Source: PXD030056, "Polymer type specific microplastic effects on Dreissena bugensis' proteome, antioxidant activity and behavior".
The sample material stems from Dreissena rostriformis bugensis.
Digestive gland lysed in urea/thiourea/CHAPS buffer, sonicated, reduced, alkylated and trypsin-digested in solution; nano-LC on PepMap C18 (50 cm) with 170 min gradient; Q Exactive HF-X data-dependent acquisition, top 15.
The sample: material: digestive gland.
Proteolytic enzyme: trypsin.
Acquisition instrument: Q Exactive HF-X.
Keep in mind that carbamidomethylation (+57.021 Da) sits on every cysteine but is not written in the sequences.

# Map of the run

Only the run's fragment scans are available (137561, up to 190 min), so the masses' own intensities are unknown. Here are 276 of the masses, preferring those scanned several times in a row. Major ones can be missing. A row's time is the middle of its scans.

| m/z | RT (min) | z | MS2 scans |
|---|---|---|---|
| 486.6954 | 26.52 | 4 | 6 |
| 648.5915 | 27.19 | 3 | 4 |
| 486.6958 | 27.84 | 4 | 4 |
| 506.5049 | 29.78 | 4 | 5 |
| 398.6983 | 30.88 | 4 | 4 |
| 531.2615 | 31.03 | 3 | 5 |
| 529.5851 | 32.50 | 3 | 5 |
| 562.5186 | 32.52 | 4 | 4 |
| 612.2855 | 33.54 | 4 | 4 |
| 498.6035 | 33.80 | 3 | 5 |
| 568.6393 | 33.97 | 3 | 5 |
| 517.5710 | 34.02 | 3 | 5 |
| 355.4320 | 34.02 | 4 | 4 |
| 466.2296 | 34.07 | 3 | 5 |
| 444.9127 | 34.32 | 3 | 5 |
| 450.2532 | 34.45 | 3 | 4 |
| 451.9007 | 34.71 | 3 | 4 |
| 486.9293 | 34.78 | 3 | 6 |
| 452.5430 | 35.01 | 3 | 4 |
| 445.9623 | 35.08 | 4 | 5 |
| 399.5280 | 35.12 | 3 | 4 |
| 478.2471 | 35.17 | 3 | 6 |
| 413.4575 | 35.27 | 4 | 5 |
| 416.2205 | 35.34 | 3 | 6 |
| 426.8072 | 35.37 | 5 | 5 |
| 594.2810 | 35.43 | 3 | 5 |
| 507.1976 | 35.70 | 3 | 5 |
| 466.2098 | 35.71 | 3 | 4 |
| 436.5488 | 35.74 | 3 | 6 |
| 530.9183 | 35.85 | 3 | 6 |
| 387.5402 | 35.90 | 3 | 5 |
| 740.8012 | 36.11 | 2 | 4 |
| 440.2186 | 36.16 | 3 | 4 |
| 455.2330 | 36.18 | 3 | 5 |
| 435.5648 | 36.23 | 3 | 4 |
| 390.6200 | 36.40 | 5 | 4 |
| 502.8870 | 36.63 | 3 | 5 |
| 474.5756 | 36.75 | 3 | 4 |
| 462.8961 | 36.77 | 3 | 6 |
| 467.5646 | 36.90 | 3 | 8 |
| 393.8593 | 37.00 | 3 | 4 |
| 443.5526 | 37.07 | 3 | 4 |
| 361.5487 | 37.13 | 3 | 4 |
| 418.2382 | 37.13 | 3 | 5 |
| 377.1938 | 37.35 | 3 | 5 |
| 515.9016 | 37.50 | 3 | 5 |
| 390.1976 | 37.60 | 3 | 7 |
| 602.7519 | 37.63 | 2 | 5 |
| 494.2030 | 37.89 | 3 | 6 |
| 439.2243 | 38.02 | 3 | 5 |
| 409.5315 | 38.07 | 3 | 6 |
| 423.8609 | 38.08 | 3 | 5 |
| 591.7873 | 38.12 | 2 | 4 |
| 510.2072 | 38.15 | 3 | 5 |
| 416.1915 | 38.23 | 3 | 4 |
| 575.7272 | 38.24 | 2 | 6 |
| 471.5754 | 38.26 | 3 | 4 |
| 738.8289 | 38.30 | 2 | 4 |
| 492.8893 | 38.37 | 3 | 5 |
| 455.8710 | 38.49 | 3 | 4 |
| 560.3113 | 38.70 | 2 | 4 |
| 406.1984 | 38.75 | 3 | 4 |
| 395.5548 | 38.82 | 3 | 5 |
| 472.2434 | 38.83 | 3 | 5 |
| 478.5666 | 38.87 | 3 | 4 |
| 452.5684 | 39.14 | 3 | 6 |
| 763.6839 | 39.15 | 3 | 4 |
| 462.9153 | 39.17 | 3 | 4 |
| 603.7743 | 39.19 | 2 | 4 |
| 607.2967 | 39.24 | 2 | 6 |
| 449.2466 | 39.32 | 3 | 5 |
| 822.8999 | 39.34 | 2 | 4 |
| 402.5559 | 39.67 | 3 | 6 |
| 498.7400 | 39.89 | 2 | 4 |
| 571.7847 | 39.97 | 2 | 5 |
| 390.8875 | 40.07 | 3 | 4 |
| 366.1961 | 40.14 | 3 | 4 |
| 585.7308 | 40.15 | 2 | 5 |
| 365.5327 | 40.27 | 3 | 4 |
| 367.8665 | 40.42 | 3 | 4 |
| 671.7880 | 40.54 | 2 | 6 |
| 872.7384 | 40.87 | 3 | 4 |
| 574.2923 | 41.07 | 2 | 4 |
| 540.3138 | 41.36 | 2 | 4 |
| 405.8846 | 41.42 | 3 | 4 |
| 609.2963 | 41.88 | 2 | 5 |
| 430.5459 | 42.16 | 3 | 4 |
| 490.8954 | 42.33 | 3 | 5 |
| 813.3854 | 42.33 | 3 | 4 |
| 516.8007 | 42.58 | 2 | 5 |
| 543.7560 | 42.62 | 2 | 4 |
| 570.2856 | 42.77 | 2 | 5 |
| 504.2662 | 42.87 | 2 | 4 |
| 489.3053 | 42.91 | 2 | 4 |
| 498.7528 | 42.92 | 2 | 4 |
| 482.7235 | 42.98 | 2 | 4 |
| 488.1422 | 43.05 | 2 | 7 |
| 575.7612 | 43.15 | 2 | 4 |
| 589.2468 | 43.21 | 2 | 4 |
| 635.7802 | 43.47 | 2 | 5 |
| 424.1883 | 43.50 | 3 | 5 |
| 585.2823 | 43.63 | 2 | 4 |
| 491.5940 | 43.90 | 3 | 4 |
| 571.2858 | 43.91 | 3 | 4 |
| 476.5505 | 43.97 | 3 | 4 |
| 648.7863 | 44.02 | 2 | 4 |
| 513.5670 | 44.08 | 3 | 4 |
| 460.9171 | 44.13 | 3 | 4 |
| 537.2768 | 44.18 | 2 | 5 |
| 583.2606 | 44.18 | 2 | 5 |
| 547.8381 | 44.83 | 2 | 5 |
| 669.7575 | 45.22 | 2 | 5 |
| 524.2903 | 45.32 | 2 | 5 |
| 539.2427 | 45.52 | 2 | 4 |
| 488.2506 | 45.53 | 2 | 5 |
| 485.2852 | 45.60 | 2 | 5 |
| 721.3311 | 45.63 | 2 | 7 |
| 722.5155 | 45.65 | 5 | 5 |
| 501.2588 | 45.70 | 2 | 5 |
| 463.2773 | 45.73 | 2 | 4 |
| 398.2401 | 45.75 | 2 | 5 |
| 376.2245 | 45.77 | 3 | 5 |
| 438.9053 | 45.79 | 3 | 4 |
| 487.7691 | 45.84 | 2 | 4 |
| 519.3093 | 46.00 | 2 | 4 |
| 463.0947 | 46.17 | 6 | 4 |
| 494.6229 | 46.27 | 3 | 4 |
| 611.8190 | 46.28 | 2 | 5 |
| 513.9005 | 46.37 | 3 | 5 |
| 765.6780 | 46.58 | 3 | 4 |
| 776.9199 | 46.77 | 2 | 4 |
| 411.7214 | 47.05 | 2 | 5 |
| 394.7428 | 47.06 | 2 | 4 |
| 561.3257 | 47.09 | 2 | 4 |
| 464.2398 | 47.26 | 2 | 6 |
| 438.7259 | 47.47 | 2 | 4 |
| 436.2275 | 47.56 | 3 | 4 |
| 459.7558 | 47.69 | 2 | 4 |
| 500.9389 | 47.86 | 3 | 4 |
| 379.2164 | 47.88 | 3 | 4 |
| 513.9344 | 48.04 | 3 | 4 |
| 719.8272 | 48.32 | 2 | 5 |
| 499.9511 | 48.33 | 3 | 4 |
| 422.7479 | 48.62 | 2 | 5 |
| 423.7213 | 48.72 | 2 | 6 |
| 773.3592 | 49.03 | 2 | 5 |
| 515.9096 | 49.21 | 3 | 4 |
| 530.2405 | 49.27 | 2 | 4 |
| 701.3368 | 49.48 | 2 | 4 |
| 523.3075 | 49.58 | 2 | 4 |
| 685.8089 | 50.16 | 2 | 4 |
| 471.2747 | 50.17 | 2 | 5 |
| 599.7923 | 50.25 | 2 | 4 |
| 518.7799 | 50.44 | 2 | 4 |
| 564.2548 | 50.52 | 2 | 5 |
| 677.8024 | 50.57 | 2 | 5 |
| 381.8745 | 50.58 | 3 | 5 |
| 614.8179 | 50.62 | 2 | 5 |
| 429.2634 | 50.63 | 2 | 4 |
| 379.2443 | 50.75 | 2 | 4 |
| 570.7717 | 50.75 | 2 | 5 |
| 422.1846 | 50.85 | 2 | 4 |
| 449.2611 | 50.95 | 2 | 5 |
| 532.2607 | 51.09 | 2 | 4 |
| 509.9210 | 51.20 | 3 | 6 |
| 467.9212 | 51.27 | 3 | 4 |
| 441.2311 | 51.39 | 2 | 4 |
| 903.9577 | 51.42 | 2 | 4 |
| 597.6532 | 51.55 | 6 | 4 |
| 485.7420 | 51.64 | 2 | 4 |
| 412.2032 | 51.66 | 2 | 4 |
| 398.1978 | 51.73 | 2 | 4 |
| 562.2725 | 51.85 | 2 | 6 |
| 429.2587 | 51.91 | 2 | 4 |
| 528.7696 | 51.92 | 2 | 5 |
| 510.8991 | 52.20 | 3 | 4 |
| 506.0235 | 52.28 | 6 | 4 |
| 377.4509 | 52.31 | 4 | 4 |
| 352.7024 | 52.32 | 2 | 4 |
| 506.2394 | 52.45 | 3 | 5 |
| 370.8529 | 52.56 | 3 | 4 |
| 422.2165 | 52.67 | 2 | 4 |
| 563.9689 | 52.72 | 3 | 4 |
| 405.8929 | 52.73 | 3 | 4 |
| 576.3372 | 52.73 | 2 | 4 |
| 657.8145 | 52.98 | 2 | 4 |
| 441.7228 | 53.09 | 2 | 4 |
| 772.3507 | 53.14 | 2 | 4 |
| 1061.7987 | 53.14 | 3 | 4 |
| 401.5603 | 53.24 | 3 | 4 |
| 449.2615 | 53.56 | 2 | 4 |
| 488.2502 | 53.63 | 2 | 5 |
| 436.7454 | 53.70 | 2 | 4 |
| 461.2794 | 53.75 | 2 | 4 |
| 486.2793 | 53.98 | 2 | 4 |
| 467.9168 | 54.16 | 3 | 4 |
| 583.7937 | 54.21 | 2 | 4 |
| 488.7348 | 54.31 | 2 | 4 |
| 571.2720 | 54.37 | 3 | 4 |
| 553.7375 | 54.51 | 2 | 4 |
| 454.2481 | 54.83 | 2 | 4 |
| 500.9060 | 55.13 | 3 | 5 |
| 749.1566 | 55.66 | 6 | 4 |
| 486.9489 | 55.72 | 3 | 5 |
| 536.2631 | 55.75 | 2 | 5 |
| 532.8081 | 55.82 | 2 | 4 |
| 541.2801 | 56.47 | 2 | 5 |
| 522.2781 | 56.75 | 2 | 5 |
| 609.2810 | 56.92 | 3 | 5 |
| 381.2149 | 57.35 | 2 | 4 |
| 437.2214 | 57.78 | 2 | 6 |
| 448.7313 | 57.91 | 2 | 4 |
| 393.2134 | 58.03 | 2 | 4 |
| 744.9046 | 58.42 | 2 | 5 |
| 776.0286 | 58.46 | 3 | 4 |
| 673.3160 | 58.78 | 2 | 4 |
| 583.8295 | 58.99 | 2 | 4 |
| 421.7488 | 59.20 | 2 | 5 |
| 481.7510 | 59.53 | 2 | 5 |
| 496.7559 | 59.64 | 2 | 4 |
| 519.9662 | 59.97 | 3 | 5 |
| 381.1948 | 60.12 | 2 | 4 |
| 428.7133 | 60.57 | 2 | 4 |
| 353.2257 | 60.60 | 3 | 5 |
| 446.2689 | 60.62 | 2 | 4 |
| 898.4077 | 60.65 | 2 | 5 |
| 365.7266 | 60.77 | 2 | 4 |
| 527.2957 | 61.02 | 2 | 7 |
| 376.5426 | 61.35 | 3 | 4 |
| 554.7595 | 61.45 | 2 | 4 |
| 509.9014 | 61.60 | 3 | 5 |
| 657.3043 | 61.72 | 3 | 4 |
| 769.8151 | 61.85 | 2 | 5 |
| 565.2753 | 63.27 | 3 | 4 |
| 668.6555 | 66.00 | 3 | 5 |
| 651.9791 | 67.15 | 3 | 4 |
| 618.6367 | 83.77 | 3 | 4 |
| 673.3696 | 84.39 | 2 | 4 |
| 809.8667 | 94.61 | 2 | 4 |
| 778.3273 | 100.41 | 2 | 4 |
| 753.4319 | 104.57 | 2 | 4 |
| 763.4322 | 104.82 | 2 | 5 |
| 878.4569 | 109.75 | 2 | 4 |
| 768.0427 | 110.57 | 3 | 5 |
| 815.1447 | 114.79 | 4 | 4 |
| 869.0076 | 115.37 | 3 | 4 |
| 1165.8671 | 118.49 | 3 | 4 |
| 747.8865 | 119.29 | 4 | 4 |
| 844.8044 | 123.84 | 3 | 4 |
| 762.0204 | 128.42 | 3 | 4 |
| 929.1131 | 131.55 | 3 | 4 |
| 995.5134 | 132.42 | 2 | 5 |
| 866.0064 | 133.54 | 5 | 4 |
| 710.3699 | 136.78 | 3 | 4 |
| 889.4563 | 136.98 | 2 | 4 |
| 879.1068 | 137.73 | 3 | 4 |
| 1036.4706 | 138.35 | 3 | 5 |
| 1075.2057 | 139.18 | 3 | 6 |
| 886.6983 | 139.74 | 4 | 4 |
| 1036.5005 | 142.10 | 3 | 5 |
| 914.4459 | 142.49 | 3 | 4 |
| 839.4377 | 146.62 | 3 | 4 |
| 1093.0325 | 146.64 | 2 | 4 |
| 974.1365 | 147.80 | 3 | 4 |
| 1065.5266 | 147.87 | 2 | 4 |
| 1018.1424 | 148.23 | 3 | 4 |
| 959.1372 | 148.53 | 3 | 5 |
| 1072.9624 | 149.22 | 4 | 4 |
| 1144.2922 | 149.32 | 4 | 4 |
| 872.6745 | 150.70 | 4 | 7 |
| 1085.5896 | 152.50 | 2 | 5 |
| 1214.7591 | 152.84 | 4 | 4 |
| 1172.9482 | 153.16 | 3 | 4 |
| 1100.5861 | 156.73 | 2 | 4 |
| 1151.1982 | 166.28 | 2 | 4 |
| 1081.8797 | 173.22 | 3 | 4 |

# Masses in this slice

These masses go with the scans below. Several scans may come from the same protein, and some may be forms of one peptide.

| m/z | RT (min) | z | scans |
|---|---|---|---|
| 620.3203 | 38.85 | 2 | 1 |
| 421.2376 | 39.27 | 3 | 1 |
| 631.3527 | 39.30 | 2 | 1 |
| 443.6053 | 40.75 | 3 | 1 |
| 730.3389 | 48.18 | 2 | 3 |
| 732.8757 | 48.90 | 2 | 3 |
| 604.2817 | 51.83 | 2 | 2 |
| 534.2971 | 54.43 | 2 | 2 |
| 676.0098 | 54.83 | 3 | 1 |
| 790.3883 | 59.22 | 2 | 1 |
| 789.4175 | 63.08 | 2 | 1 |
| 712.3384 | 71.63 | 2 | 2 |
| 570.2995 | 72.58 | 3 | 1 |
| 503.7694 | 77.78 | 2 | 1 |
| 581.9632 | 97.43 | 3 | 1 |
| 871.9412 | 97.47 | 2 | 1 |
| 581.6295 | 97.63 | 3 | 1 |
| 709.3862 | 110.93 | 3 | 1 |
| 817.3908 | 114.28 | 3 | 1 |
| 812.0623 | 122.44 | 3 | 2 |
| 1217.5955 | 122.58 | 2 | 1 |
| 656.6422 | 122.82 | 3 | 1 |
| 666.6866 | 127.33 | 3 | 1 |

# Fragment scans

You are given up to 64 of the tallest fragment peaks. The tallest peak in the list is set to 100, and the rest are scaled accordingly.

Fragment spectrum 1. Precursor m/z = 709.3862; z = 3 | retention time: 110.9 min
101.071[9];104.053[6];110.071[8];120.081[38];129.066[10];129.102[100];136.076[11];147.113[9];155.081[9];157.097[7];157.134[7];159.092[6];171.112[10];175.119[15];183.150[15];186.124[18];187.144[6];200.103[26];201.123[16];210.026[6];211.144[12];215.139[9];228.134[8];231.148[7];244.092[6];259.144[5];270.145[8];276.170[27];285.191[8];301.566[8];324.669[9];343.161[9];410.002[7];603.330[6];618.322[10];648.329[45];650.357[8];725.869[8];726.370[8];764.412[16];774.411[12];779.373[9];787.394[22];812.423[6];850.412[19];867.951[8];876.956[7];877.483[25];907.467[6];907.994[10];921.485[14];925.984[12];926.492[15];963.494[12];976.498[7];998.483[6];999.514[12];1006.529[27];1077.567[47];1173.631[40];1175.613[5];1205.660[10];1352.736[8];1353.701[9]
Putative peptide: KFVQDGVFKAELNNFLTR (99%)
Protein: 40S ribosomal protein S3 (DPMN_117223, A0A9D4KPG3, Dreissena polymorpha)
Peak assignments: {"101.071": "immonium Q", "120.081": "immonium F", "175.119": "y1", "186.124": "y3-H2O^2", "259.144": "b2-NH3", "276.170": "b2", "343.161": "internal VQD", "603.330": "y10^2", "618.322": "b5", "650.357": "y5", "764.412": "y6", "774.411": "b7", "787.394": "b14-NH3^2", "812.423": "y14^2", "867.951": "y15-NH3^2", "877.483": "y7", "921.485": "b8", "925.984": "b16^2", "926.492": "b16^2 13C", "976.498": "b17^2", "999.514": "y17^2", "1006.529": "y8", "1077.567": "y9", "1205.660": "y10", "1352.736": "y11"}

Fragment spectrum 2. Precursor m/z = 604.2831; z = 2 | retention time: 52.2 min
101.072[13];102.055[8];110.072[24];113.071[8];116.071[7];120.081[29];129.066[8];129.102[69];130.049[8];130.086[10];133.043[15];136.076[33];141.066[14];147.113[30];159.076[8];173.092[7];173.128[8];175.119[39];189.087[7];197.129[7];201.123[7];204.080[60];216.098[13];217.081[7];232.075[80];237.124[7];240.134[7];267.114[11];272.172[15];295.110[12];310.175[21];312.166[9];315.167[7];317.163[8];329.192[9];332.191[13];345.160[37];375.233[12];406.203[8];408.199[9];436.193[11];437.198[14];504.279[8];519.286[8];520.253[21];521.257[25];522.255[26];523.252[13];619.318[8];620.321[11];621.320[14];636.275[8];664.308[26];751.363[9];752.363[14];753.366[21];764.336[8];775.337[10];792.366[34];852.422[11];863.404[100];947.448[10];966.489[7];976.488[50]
Putative peptide: CAIAQCESLR (99%)
Protein: 40S ribosomal protein S3 (DPMN_117223, A0A9D4KPG3, Dreissena polymorpha)
Peak assignments: {"101.072": "immonium Q", "102.055": "immonium E", "133.043": "a1", "173.128": "internal SL-CO", "175.119": "y1", "189.087": "internal ES-CO", "201.123": "internal SL", "204.080": "a2", "217.081": "internal ES", "232.075": "b2", "317.163": "a3", "345.160": "b3", "375.233": "y3", "504.279": "y4", "664.308": "y5", "775.337": "y6-NH3", "792.366": "y6", "863.404": "y7", "976.488": "y8"}

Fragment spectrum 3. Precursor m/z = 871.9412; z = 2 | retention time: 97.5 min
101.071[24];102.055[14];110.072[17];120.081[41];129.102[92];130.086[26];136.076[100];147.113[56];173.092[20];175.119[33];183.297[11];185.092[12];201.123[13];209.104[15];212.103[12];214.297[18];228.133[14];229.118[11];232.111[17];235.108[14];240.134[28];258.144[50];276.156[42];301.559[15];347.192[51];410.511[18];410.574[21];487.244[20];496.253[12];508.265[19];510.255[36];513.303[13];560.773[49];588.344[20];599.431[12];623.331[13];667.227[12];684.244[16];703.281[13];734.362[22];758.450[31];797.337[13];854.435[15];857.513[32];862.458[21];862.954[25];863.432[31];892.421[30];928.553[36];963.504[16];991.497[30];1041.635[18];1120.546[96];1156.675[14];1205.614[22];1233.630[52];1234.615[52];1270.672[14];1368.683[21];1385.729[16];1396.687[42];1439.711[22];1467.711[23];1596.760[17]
Putative peptide: RFGFPEGTVELYAEK (99%)
Protein: 40S ribosomal protein S3 (DPMN_117223, A0A9D4KPG3, Dreissena polymorpha)
Peak assignments: {"102.055": "immonium E", "120.081": "immonium F", "129.102": "y1-H2O", "130.086": "y1-NH3", "136.076": "immonium Y", "147.113": "y1", "201.123": "internal TV", "229.118": "internal VE", "235.108": "internal YA", "258.144": "y2-H2O", "276.156": "y2", "347.192": "y3", "487.244": "b9-H2O^2", "496.253": "b9^2", "508.265": "b4", "510.255": "y4", "560.773": "b10^2", "623.331": "y5", "734.362": "b6", "863.432": "prec-NH3^2", "892.421": "b8", "963.504": "a9", "991.497": "b9", "1120.546": "b10", "1233.630": "b11", "1396.687": "b12", "1439.711": "y13", "1467.711": "b13", "1596.760": "b14"}

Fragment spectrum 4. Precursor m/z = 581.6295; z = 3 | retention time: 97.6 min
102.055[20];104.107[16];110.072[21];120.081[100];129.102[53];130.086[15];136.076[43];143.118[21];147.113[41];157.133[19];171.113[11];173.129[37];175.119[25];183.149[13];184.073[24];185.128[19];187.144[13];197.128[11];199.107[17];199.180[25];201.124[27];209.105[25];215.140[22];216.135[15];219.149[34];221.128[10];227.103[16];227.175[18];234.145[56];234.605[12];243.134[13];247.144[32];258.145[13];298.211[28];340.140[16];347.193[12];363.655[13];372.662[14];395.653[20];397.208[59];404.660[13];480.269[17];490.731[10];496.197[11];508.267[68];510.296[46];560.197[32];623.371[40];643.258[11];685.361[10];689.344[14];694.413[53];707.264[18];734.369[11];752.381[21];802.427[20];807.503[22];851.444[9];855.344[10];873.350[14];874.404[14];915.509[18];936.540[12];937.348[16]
The same neutral mass as scan 3, at another charge and at about the same time. The peaks in common include that scan's b4, b6, y1 and y3.
Putative peptide: RFGFPEGTVELYAEK (90%)
Protein: 40S ribosomal protein S3 (DPMN_117223, A0A9D4KPG3, Dreissena polymorpha)
Peak assignments: {"102.055": "immonium E", "120.081": "immonium F", "129.102": "y1-H2O", "130.086": "y1-NH3", "136.076": "immonium Y", "147.113": "y1", "258.145": "y2-H2O", "347.193": "y3", "480.269": "a4", "508.267": "b4", "734.369": "b6", "752.381": "y6", "851.444": "y7"}
Likely also present: AHM(ox)GM(ox)FTELAILYSK (3+, m/z 581.95): b2 209.105, y2 234.145, y3 397.208, y4 510.296, b5 560.197, y6 694.413, b6 707.264, y7 807.503, y8 936.540, b8 937.348

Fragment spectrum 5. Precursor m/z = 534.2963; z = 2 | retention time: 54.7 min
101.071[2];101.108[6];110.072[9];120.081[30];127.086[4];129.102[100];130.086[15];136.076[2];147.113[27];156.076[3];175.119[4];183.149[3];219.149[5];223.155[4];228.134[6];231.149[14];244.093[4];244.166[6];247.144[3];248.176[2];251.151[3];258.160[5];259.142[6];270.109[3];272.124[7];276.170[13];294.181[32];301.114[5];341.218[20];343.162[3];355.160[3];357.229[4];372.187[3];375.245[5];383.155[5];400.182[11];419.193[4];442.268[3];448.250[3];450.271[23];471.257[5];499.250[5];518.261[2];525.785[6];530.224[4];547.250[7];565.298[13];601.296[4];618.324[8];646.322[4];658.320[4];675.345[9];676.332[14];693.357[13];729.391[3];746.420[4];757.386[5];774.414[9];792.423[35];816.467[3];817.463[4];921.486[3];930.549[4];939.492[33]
Compared with scan 1, this peptide measures about 1058.56 Da lighter. Shared peaks include scan 1's b2, b5, b7 and b8. Moved by the same mass: that scan's y11 to 294.181 (y2 here).
Putative peptide: KFVQDGVFK (99%)
Protein: 40S ribosomal protein S3 (DPMN_117223, A0A9D4KPG3, Dreissena polymorpha)
Peak assignments: {"101.071": "immonium Q", "101.108": "a1", "120.081": "immonium F", "129.102": "y1-H2O", "130.086": "y1-NH3", "147.113": "y1", "219.149": "internal FV-CO", "228.134": "internal VQ", "244.093": "internal QD", "247.144": "internal FV", "248.176": "a2", "258.160": "b2-H2O", "259.142": "b2-NH3", "272.124": "internal DGV", "276.170": "b2", "294.181": "y2", "301.114": "internal QDG", "343.162": "internal VQD", "357.229": "b3-H2O", "400.182": "internal VQDG", "419.193": "internal DGVF", "450.271": "y4", "525.785": "prec-NH3^2", "565.298": "y5", "601.296": "b5-NH3", "618.324": "b5", "658.320": "b6-NH3", "675.345": "b6", "676.332": "y6-NH3", "693.357": "y6", "746.420": "a7", "757.386": "b7-NH3", "774.414": "b7", "792.423": "y7", "921.486": "b8", "939.492": "y8"}

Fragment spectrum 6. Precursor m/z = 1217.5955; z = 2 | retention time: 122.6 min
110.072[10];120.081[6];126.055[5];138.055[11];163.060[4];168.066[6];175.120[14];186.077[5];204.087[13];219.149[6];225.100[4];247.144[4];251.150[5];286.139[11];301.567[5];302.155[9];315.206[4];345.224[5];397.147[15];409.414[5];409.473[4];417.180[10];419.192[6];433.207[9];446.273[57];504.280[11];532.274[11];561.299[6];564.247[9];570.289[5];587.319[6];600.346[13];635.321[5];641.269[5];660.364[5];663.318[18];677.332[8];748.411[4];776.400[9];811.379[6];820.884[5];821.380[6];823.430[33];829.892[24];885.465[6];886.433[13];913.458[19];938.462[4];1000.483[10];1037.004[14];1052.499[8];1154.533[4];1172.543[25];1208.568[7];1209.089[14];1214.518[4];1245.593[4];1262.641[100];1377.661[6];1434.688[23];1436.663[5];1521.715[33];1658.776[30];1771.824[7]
Putative peptide: FVDGLMIHSGN(deam)PINDYVDTAVR (99%)
Protein: 40S ribosomal protein S3 (DPMN_117223, A0A9D4KPG3, Dreissena polymorpha)
Peak assignments: {"110.072": "immonium H", "120.081": "immonium F", "175.120": "y1", "219.149": "a2", "225.100": "internal HS", "247.144": "b2", "251.150": "internal IH", "286.139": "internal DGL", "302.155": "internal GLM", "345.224": "y3", "397.147": "internal HSGN(deam)", "417.180": "internal DGLM", "419.192": "b4", "446.273": "y4", "504.280": "a5", "532.274": "b5", "561.299": "y5", "635.321": "a6", "660.364": "y6", "663.318": "b6", "748.411": "a7", "776.400": "b7", "820.884": "y15-H2O^2", "821.380": "y15-NH3^2", "823.430": "y7", "829.892": "y15^2", "885.465": "a8", "886.433": "y16^2", "913.458": "b8", "938.462": "y8", "1000.483": "b9", "1037.004": "y19^2", "1052.499": "y9", "1154.533": "b11-H2O", "1172.543": "b11", "1262.641": "y11", "1377.661": "y12", "1434.688": "y13", "1521.715": "y14", "1658.776": "y15"}

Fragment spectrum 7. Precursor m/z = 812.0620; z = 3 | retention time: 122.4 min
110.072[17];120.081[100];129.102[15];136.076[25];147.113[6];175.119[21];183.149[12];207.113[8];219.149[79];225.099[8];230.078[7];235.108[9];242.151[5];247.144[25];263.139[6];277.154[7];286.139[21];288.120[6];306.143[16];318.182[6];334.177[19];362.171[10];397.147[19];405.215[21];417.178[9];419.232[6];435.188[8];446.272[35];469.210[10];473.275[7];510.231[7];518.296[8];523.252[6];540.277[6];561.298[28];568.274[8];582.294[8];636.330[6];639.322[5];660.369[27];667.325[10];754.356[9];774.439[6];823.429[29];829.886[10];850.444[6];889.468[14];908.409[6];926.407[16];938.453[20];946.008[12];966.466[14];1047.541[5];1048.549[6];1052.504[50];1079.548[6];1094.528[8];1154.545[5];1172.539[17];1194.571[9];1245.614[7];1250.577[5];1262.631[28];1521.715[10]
The same neutral mass as scan 6, in a different charge state and at about the same time. The peaks in common include scan 6's y5, y6, y7, y8, y9, y11, y14 and y15^2.
Putative peptide: FVDGLMIHSGN(deam)PINDYVDTAVR (95%)
Protein: 40S ribosomal protein S3 (DPMN_117223, A0A9D4KPG3, Dreissena polymorpha)
Peak assignments: {"110.072": "immonium H", "120.081": "immonium F", "136.076": "immonium Y", "175.119": "y1", "219.149": "a2", "225.099": "internal HS", "230.078": "internal ND", "247.144": "b2", "263.139": "internal YV", "286.139": "internal DGL", "288.120": "internal DTA", "334.177": "a3", "362.171": "b3", "397.147": "internal HSGN(deam)", "417.178": "internal DGLM", "446.272": "y4", "561.298": "y5", "660.369": "y6", "823.429": "y7", "829.886": "y15^2", "938.453": "y8", "1052.504": "y9", "1094.528": "y20^2", "1172.539": "b11", "1245.614": "y11-NH3", "1262.631": "y11", "1521.715": "y14"}

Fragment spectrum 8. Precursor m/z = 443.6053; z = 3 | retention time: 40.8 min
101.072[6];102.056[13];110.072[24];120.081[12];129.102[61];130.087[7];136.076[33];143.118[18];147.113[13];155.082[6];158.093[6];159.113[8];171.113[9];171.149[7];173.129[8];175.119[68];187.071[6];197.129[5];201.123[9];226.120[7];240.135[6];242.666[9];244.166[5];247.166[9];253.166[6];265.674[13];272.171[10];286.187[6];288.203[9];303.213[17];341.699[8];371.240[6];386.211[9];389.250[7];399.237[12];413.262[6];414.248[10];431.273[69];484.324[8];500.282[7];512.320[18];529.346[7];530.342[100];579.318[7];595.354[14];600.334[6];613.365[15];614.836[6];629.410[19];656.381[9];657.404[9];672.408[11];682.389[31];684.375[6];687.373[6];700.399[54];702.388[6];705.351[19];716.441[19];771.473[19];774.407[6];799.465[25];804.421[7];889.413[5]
Putative peptide: IRELTSVVQKR (99%)
Protein: 40S ribosomal protein S3 (DPMN_117223, A0A9D4KPG3, Dreissena polymorpha)
Peak assignments: {"101.072": "immonium Q", "102.056": "immonium E", "158.093": "y1-NH3", "175.119": "y1", "253.166": "b2-NH3", "265.674": "y4^2", "286.187": "y2-NH3", "303.213": "y2", "341.699": "b6-H2O^2", "371.240": "a3", "399.237": "b3", "413.262": "y3-H2O", "414.248": "y3-NH3", "431.273": "y3", "484.324": "a4", "500.282": "internal RELT", "512.320": "b4", "530.342": "y4", "595.354": "b5-H2O", "613.365": "b5", "629.410": "y5", "672.408": "a6", "682.389": "b6-H2O", "700.399": "b6", "716.441": "y6", "771.473": "a7", "799.465": "b7"}

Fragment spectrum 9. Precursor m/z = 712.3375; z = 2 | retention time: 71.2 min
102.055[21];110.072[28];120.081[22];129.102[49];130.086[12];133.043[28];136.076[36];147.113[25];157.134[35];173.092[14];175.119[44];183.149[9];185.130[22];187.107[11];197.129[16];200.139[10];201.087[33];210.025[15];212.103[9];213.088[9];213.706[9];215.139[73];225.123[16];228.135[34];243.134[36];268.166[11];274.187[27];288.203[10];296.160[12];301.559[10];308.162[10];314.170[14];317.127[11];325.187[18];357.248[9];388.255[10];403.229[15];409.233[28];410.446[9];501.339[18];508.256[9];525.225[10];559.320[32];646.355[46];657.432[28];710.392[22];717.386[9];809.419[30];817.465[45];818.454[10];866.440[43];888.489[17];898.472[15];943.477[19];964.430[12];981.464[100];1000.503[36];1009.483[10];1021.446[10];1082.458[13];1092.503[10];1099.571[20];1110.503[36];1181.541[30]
Putative peptide: ELAEDGYSGVEVR (99%)
Protein: 40S ribosomal protein S3 (DPMN_117223, A0A9D4KPG3, Dreissena polymorpha)
Peak assignments: {"102.055": "a1", "136.076": "immonium Y", "157.134": "internal LA-CO", "173.092": "internal AE-CO", "175.119": "y1", "185.130": "internal LA", "201.087": "internal AE", "215.139": "a2", "225.123": "b2-H2O", "243.134": "b2", "274.187": "y2", "296.160": "b3-H2O", "314.170": "b3", "403.229": "y3", "559.320": "y5", "646.355": "y6", "809.419": "y7", "866.440": "y8", "964.430": "y9-NH3", "981.464": "y9", "1021.446": "b10", "1092.503": "y10-H2O", "1110.503": "y10", "1181.541": "y11"}

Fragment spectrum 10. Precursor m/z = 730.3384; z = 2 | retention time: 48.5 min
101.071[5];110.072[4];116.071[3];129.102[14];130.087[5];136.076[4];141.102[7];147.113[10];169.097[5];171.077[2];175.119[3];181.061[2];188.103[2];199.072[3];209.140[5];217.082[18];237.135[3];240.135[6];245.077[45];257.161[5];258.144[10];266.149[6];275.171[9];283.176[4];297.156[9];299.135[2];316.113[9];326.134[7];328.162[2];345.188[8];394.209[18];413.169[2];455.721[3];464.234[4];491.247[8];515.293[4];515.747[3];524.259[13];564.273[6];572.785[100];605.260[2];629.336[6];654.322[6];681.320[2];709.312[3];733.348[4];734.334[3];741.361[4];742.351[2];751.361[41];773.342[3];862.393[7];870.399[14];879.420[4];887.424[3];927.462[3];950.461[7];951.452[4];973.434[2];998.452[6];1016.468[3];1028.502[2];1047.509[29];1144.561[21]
Putative peptide: DEAPPAQPYSEQK (99%)
Protein: 40S ribosomal protein S3 (DPMN_117223, A0A9D4KPG3, Dreissena polymorpha)
Peak assignments: {"101.071": "immonium Q", "129.102": "y1-H2O", "130.087": "y1-NH3", "136.076": "immonium Y", "141.102": "internal AP-CO", "147.113": "y1", "169.097": "internal AP", "217.082": "a2", "245.077": "b2", "257.161": "y2-H2O", "258.144": "y2-NH3", "266.149": "internal APP", "275.171": "y2", "297.156": "internal PAQ", "316.113": "b3", "394.209": "internal PPAQ", "413.169": "b4", "491.247": "y4", "515.747": "y9-NH3^2", "524.259": "y9^2", "564.273": "y10-NH3^2", "572.785": "y10^2", "605.260": "internal PYSEQ", "654.322": "internal PPAQPY", "681.320": "a7", "709.312": "b7", "733.348": "y6-H2O", "734.334": "y6-NH3", "751.361": "y6", "862.393": "y7-NH3", "879.420": "y7", "950.461": "y8", "1047.509": "y9", "1144.561": "y10"}

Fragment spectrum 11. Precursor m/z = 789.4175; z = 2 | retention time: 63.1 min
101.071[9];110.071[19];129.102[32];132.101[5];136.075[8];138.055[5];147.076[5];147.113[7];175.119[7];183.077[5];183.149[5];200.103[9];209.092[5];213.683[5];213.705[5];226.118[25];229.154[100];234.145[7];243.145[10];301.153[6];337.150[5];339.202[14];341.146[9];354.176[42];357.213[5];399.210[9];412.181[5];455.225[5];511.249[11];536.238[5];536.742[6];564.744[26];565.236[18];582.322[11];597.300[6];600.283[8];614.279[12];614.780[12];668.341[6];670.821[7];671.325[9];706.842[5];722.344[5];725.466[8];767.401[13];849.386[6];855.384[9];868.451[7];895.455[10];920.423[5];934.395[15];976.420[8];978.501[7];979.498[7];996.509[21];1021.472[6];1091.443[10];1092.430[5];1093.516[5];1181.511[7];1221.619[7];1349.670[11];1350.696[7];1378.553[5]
Putative peptide: GAKPQDAVQTPQQPI (99%)
Protein: 40S ribosomal protein S3 (DPMN_117223, A0A9D4KPG3, Dreissena polymorpha)
Peak assignments: {"101.071": "a2", "132.101": "y1", "229.154": "y2", "339.202": "y3-H2O", "341.146": "internal PQD", "354.176": "internal PQQ", "357.213": "y3", "412.181": "internal PQDA", "455.225": "internal QTPQ", "511.249": "internal PQDAV", "582.322": "y5", "597.300": "b6", "668.341": "b7", "767.401": "b8", "895.455": "b9", "978.501": "b10-H2O", "979.498": "b10-H2O 13C", "996.509": "b10", "1221.619": "b12", "1349.670": "b13"}

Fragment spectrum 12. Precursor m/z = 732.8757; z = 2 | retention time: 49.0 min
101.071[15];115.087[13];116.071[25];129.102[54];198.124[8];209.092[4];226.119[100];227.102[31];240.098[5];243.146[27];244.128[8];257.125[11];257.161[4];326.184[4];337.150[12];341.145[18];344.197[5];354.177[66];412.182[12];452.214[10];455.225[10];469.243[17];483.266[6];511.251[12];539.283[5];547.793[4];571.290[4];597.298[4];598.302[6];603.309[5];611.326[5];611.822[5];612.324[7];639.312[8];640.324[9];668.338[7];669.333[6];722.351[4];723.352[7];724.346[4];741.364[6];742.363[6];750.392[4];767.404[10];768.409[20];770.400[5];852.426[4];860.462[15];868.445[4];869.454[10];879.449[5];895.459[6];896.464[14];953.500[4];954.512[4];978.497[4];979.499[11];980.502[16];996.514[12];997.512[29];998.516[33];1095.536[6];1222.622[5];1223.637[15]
Against scan 11, this peptide measures about 113.08 Da lighter. Shared peaks include scan 11's b6, b7, b8, b9 and b10. Shifted by that mass: that scan's y2 to 116.071 (y1 here), y3 to 244.128 (y2 here), y5 to 469.243 (y4 here).
Putative peptide: GAKPQDAVQTPQQP (99%)
Protein: 40S ribosomal protein S3 (DPMN_117223, A0A9D4KPG3, Dreissena polymorpha)
Peak assignments: {"101.071": "a2", "116.071": "y1", "226.119": "y2-H2O", "227.102": "y2-NH3", "244.128": "y2", "257.161": "b3", "341.145": "internal PQD", "354.177": "y3-H2O", "412.182": "internal PQDA", "452.214": "y4-NH3", "455.225": "internal QTPQ", "469.243": "y4", "511.251": "internal PQDAV", "597.298": "b6", "611.326": "b12^2", "611.822": "b12^2 13C", "639.312": "internal PQDAVQ", "668.338": "b7", "750.392": "b8-NH3", "767.404": "b8", "868.445": "y8", "895.459": "b9", "978.497": "b10-H2O", "979.499": "b10-NH3", "996.514": "b10"}

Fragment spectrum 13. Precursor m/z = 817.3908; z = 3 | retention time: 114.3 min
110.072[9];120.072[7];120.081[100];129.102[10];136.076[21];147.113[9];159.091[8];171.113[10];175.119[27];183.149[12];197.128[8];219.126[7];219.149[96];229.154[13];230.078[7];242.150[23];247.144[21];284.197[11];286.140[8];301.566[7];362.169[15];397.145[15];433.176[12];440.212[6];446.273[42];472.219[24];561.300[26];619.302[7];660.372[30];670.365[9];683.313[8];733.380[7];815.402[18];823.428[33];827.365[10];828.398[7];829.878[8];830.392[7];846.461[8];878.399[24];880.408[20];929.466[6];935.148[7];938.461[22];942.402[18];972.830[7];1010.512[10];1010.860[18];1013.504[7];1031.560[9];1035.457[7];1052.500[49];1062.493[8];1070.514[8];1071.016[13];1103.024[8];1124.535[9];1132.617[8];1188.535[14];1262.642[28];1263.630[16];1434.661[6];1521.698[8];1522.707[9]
Compared with scan 6, this peptide measures about 15.97 Da heavier. Recurring here: that scan's y6, y7, y8, y9, y11, y13, y14 and y15^2. Moved by the same mass: scan 6's b11 to 1188.535.
Putative peptide: FVDGLM(ox)IHSGN(deam)PINDYVDTAVR (95%)
Protein: 40S ribosomal protein S3 (DPMN_117223, A0A9D4KPG3, Dreissena polymorpha)
Peak assignments: {"110.072": "immonium H", "120.081": "immonium F", "136.076": "immonium Y", "171.113": "internal GL", "175.119": "y1", "219.149": "a2", "230.078": "internal ND", "247.144": "b2", "286.140": "internal DGL", "362.169": "b3", "397.145": "internal HSGN(deam)", "433.176": "internal DGLM(ox)", "440.212": "internal N(deam)PIN", "446.273": "y4", "561.300": "y5", "660.372": "y6", "823.428": "y7", "829.878": "y15^2", "929.466": "b8", "938.461": "y8", "1035.457": "y9-NH3", "1052.500": "y9", "1124.535": "b11-CH4SO", "1188.535": "b11", "1262.642": "y11", "1434.661": "y13", "1521.698": "y14", "1522.707": "y14 13C"}

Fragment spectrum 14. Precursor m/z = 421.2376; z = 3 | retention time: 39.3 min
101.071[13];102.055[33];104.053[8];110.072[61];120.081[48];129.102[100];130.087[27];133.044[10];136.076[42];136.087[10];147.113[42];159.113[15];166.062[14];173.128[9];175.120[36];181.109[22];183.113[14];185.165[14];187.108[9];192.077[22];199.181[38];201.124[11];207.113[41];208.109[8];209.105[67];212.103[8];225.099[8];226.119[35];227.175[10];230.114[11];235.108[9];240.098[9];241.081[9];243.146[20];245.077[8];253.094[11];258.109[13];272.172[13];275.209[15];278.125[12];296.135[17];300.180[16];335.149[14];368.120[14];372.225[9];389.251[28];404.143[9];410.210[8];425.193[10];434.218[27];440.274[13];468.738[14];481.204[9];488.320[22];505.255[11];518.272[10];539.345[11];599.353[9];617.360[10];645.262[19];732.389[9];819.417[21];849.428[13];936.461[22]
Putative peptide: LIVSGSDDKTVK (75%)
Protein: POC1 centriolar protein homolog A (DPMN_121903, A0A9D4GP66, Dreissena polymorpha), if the peptide is right
Peak assignments: {"129.102": "y1-H2O", "130.087": "y1-NH3", "147.113": "y1", "199.181": "a2", "227.175": "b2", "468.738": "y9^2", "518.272": "y10^2", "849.428": "y8", "936.461": "y9"}

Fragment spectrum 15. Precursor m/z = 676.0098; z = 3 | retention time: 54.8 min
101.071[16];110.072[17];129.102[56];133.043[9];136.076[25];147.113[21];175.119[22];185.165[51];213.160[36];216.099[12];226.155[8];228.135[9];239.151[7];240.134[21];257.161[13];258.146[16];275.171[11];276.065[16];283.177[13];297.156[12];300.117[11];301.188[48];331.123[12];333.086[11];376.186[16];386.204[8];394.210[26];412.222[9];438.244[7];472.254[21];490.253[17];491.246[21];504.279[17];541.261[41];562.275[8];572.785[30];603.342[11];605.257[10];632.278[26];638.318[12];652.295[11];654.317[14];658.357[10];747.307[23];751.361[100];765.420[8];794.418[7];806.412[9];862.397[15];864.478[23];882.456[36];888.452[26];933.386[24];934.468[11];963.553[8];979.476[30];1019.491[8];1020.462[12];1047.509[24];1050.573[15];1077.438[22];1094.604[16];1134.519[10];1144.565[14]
Against scan 10, this peptide measures about 566.35 Da heavier. The peaks in common include scan 10's y1, y2, y4, y6, y9, y10 and y10^2. Shifted by that mass: that scan's b3 to 882.456 (b8 here).
Putative peptide: IVEPKDEAPPAQPYSEQK (90%)
Protein: 40S ribosomal protein S3 (DPMN_117223, A0A9D4KPG3, Dreissena polymorpha)
Peak assignments: {"101.071": "immonium Q", "129.102": "y1-H2O", "136.076": "immonium Y", "147.113": "y1", "185.165": "a2", "213.160": "b2", "257.161": "y2-H2O", "258.146": "y2-NH3", "275.171": "y2", "297.156": "internal PAQ", "376.186": "y6^2", "386.204": "y3-H2O", "394.210": "internal PPAQ", "490.253": "b9^2", "491.246": "y4", "541.261": "internal PKDEA", "562.275": "y15^3", "572.785": "y10^2", "605.257": "internal PYSEQ", "638.318": "y17^3", "654.317": "y5", "751.361": "y6", "862.397": "y7-NH3", "882.456": "b8", "1047.509": "y9", "1144.565": "y10"}

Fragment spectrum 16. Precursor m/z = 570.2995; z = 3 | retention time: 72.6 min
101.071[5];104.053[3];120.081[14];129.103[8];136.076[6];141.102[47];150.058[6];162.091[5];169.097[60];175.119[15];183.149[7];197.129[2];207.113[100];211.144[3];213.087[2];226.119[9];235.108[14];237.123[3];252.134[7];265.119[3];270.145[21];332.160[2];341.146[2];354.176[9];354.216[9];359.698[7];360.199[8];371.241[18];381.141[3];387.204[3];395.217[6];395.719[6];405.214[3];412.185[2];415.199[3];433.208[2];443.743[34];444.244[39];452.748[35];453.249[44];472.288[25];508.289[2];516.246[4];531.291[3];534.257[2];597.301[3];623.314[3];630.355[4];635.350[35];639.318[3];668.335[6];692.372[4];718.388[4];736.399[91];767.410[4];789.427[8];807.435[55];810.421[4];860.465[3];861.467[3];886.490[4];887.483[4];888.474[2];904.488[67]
Relative to scan 11, this peptide measures about 131.06 Da heavier. Recurring here: scan 11's b6, b7 and b8.
Putative peptide: GAKPQDAVQTPQQPIM (90%)
Protein: 40S ribosomal protein S3 (DPMN_117223, A0A9D4KPG3, Dreissena polymorpha)
Peak assignments: {"101.071": "a2", "104.053": "immonium M", "120.081": "b3-H2O^2", "150.058": "y1", "169.097": "b4-NH3^2", "354.216": "b4", "360.199": "y3", "597.301": "b6", "668.335": "b7", "767.410": "b8"}

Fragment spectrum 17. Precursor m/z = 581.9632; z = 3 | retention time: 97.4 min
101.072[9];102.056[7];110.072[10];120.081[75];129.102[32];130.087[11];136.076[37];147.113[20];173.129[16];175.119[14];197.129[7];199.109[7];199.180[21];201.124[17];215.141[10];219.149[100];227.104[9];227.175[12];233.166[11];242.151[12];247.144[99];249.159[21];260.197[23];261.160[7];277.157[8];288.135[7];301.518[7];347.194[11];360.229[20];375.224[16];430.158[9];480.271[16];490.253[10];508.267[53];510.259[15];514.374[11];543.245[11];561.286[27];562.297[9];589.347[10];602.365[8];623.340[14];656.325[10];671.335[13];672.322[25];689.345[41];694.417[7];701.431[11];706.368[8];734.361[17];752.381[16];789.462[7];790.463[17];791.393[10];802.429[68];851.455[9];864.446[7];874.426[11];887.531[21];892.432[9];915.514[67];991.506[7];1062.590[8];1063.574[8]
Putative peptide: RFGFPEGTVELYAEK selected as M+1 (99%)
Protein: 40S ribosomal protein S3 (DPMN_117223, A0A9D4KPG3, Dreissena polymorpha)
Peak assignments: {"102.056": "immonium E", "120.081": "immonium F", "129.102": "y1-H2O", "130.087": "y1-NH3", "136.076": "immonium Y", "147.113": "y1", "347.194": "y3", "480.271": "a4", "490.253": "b4-H2O", "508.267": "b4", "510.259": "y4", "623.340": "y5", "706.368": "a6", "734.361": "b6", "752.381": "y6", "791.393": "b7", "851.455": "y7", "874.426": "b8-H2O", "892.432": "b8", "991.506": "b9"}

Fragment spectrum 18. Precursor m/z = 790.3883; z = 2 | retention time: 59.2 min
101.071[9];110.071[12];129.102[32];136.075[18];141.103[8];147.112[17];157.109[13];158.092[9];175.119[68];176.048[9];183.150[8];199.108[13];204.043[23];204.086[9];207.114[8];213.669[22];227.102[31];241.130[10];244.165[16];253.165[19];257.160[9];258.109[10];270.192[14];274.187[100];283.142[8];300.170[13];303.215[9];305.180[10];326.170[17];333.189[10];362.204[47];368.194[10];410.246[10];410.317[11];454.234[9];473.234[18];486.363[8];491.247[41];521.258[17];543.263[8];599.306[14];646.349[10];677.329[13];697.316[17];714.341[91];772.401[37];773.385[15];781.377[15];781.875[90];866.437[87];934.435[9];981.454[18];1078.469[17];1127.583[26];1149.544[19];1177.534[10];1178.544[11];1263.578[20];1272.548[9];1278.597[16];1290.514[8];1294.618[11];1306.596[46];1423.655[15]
Against scan 9, the neutral mass is about 156.10 Da heavier. The peaks in common include scan 9's y1, y2, y6, y8 and y9. Shifted by that mass: that scan's b10 to 1177.534 (b11 here).
Putative peptide: RELAEDGYSGVEVR (99%)
Protein: 40S ribosomal protein S3 (DPMN_117223, A0A9D4KPG3, Dreissena polymorpha)
Peak assignments: {"136.075": "immonium Y", "157.109": "y1-H2O", "158.092": "y1-NH3", "175.119": "y1", "257.160": "y2-NH3", "274.187": "y2", "599.306": "b5", "646.349": "y6", "697.316": "b6-NH3", "714.341": "b6", "781.377": "prec-H2O^2", "781.875": "prec-NH3^2", "866.437": "y8", "934.435": "b8", "981.454": "y9", "1078.469": "b10", "1149.544": "a11", "1177.534": "b11", "1178.544": "b11 13C", "1278.597": "a12", "1294.618": "y12", "1306.596": "b12", "1423.655": "y13"}

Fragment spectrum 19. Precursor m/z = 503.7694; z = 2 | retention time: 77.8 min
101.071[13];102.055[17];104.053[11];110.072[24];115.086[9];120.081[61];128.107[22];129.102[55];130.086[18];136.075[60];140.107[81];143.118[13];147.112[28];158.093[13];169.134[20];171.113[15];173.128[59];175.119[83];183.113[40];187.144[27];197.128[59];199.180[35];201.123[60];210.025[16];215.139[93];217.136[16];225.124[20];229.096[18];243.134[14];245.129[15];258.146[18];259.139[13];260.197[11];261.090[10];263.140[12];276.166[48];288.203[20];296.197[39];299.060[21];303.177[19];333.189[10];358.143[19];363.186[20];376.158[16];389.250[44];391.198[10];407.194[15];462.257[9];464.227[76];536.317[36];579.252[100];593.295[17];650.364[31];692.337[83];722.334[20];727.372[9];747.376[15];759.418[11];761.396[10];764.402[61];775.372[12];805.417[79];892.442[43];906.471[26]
Relative to scan 1, the neutral mass is about 1119.61 Da lighter. The peaks in common include scan 1's y1, y5 and y6.
Putative peptide: ELNNFLTR (99%)
Protein: 40S ribosomal protein S3 (DPMN_117223, A0A9D4KPG3, Dreissena polymorpha)
Peak assignments: {"102.055": "a1", "120.081": "immonium F", "158.093": "y1-NH3", "175.119": "y1", "215.139": "a2", "225.124": "b2-H2O", "243.134": "b2", "259.139": "y2-NH3", "276.166": "y2", "376.158": "internal NNF", "389.250": "y3", "536.317": "y4", "650.364": "y5", "747.376": "y6-NH3", "764.402": "y6"}

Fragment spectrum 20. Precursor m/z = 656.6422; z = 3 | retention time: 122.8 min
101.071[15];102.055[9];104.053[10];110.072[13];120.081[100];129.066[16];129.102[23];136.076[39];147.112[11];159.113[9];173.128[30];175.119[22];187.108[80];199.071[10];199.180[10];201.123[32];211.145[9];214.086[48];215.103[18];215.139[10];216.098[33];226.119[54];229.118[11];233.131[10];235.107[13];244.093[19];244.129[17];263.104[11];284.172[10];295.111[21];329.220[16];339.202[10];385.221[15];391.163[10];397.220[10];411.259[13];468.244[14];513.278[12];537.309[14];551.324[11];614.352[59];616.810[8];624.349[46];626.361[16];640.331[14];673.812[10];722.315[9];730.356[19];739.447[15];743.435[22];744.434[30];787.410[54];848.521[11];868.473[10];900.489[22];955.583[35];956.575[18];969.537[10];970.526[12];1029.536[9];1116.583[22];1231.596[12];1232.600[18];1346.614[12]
Putative peptide: TNFDQMDFTELLQTHK (99%)
Protein: POC1 centriolar protein homolog A (DPMN_121903, A0A9D4GP66, Dreissena polymorpha)
Peak assignments: {"101.071": "immonium Q", "102.055": "immonium E", "104.053": "immonium M", "110.072": "immonium H", "120.081": "immonium F", "129.102": "y1-H2O", "147.112": "y1", "199.071": "b2-NH3", "216.098": "b2", "284.172": "y2", "385.221": "y3", "391.163": "internal FDQ", "513.278": "y4", "626.361": "y5", "739.447": "y6", "969.537": "y8"}

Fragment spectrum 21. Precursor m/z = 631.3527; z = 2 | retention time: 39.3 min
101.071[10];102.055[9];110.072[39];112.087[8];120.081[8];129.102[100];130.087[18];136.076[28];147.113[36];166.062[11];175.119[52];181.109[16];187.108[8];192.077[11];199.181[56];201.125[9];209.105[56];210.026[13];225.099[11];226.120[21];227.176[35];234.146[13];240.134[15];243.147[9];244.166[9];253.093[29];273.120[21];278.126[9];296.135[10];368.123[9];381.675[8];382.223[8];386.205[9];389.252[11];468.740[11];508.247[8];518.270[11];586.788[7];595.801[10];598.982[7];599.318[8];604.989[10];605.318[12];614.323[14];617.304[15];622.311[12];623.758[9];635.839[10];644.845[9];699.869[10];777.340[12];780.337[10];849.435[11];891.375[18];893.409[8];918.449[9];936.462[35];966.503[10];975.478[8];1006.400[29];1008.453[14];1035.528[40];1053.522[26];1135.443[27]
Putative peptide: LIVSGSDDKTVK (80%)
Protein: POC1 centriolar protein homolog A (DPMN_121903, A0A9D4GP66, Dreissena polymorpha), if the peptide is right
Peak assignments: {"129.102": "y1-H2O", "130.087": "y1-NH3", "147.113": "y1", "199.181": "a2", "227.176": "b2", "468.740": "y9^2", "518.270": "y10^2", "849.435": "y8", "918.449": "y9-H2O", "936.462": "y9", "1035.528": "y10"}

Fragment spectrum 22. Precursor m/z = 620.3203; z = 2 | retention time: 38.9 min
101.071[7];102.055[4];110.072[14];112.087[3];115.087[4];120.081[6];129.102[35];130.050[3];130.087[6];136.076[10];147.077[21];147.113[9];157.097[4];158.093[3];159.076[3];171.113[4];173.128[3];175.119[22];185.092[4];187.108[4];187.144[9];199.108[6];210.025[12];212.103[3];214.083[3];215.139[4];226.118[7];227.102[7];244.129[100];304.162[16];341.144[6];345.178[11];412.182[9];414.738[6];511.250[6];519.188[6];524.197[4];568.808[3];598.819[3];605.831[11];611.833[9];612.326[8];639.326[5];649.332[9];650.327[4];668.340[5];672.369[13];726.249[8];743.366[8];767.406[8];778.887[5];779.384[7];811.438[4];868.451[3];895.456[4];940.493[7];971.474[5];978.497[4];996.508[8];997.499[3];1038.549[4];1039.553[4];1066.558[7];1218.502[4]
Against scan 12, this peptide measures about 225.11 Da lighter. Recurring here: that scan's b7, b8, b9 and b10. Moved by the same mass: that scan's y4 to 244.129 (y2 here).
Putative peptide: GAKPQDAVQTPQ (85%)
Protein: 40S ribosomal protein S3 (DPMN_117223, A0A9D4KPG3, Dreissena polymorpha)
Peak assignments: {"101.071": "a2", "130.050": "y1-NH3", "147.077": "y1", "226.118": "y2-H2O", "227.102": "y2-NH3", "244.129": "y2", "341.144": "internal PQD", "345.178": "y3", "412.182": "internal PQDA", "511.250": "internal PQDAV", "650.327": "b7-H2O", "668.340": "b7", "767.406": "b8", "895.456": "b9", "978.497": "b10-H2O", "996.508": "b10"}

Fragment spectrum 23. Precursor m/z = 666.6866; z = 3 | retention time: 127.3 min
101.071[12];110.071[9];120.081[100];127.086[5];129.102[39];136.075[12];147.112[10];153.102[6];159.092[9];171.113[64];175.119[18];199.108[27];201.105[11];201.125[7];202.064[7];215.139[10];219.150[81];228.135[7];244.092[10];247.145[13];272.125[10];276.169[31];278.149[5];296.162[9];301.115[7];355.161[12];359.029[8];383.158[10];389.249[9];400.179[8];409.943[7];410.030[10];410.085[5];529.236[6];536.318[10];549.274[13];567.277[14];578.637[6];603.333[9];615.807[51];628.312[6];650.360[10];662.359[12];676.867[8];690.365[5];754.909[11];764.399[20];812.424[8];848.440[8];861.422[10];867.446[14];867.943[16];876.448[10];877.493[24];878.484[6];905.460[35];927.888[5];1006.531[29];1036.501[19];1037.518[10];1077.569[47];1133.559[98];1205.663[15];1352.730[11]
Against scan 1, this peptide measures about 128.10 Da lighter. Recurring here: scan 1's y6, y7, y8, y9, y10, y10^2, y11 and y14^2.
Putative peptide: FVQDGVFKAELNNFLTR (99%)
Protein: 40S ribosomal protein S3 (DPMN_117223, A0A9D4KPG3, Dreissena polymorpha)
Peak assignments: {"101.071": "immonium Q", "120.081": "immonium F", "175.119": "y1", "215.139": "internal LT", "219.150": "a2", "228.135": "internal VQ", "244.092": "internal QD", "247.145": "b2", "272.125": "internal DGV", "276.169": "y2", "301.115": "internal QDG", "389.249": "y3", "400.179": "internal VQDG", "529.236": "b5-H2O", "536.318": "y4", "603.333": "y10^2", "628.312": "b6-H2O", "650.360": "y5", "676.867": "y11^2", "754.909": "y13^2", "764.399": "y6", "812.424": "y14^2", "867.446": "y15-H2O^2", "867.943": "y15-NH3^2", "876.448": "y15^2", "877.493": "y7", "1006.531": "y8", "1077.569": "y9", "1205.663": "y10", "1352.730": "y11"}

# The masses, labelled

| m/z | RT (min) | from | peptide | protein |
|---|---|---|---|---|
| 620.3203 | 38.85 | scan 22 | GAKPQDAVQTPQ | 40S ribosomal protein S3 (A0A9D4KPG3) |
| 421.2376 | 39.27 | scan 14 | LIVSGSDDKTVK (uncertain) | POC1 centriolar protein homolog A (A0A9D4GP66), if the peptide is right |
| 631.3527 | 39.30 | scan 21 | LIVSGSDDKTVK (uncertain) | POC1 centriolar protein homolog A (A0A9D4GP66), if the peptide is right |
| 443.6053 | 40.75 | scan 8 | IRELTSVVQKR | 40S ribosomal protein S3 (A0A9D4KPG3) |
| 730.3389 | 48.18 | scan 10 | DEAPPAQPYSEQK | 40S ribosomal protein S3 (A0A9D4KPG3) |
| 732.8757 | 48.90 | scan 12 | GAKPQDAVQTPQQP | 40S ribosomal protein S3 (A0A9D4KPG3) |
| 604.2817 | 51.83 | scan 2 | CAIAQCESLR | 40S ribosomal protein S3 (A0A9D4KPG3) |
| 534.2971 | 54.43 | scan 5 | KFVQDGVFK | 40S ribosomal protein S3 (A0A9D4KPG3) |
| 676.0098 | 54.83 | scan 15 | IVEPKDEAPPAQPYSEQK | 40S ribosomal protein S3 (A0A9D4KPG3) |
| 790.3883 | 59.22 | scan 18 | RELAEDGYSGVEVR | 40S ribosomal protein S3 (A0A9D4KPG3) |
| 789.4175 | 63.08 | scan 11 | GAKPQDAVQTPQQPI | 40S ribosomal protein S3 (A0A9D4KPG3) |
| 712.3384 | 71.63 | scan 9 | ELAEDGYSGVEVR | 40S ribosomal protein S3 (A0A9D4KPG3) |
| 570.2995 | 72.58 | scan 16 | GAKPQDAVQTPQQPIM | 40S ribosomal protein S3 (A0A9D4KPG3) |
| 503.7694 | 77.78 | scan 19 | ELNNFLTR | 40S ribosomal protein S3 (A0A9D4KPG3) |
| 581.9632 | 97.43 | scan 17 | RFGFPEGTVELYAEK selected as M+1 | 40S ribosomal protein S3 (A0A9D4KPG3) |
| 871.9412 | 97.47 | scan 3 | RFGFPEGTVELYAEK | 40S ribosomal protein S3 (A0A9D4KPG3) |
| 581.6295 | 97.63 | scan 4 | RFGFPEGTVELYAEK | 40S ribosomal protein S3 (A0A9D4KPG3) |
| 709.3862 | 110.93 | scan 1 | KFVQDGVFKAELNNFLTR | 40S ribosomal protein S3 (A0A9D4KPG3) |
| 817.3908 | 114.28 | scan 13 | FVDGLM(ox)IHSGN(deam)PINDYVDTAVR | 40S ribosomal protein S3 (A0A9D4KPG3) |
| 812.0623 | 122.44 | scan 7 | FVDGLMIHSGN(deam)PINDYVDTAVR | 40S ribosomal protein S3 (A0A9D4KPG3) |
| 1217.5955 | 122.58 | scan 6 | FVDGLMIHSGN(deam)PINDYVDTAVR | 40S ribosomal protein S3 (A0A9D4KPG3) |
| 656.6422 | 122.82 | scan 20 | TNFDQMDFTELLQTHK | POC1 centriolar protein homolog A (A0A9D4GP66) |
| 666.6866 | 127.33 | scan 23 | FVQDGVFKAELNNFLTR | 40S ribosomal protein S3 (A0A9D4KPG3) |

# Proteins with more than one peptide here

- Scans 1, 2, 3, 4, 5, 6, 7, 8, 9, 10, 11, 12, 13, 15, 16, 17, 18, 19, 22 and 23: 16 peptides of 40S ribosomal protein S3 (DPMN_117223, A0A9D4KPG3, Dreissena polymorpha). These scans cover residues 10-40, 66-90, 97-106, 152-173 and 210-243 of its 243 residues.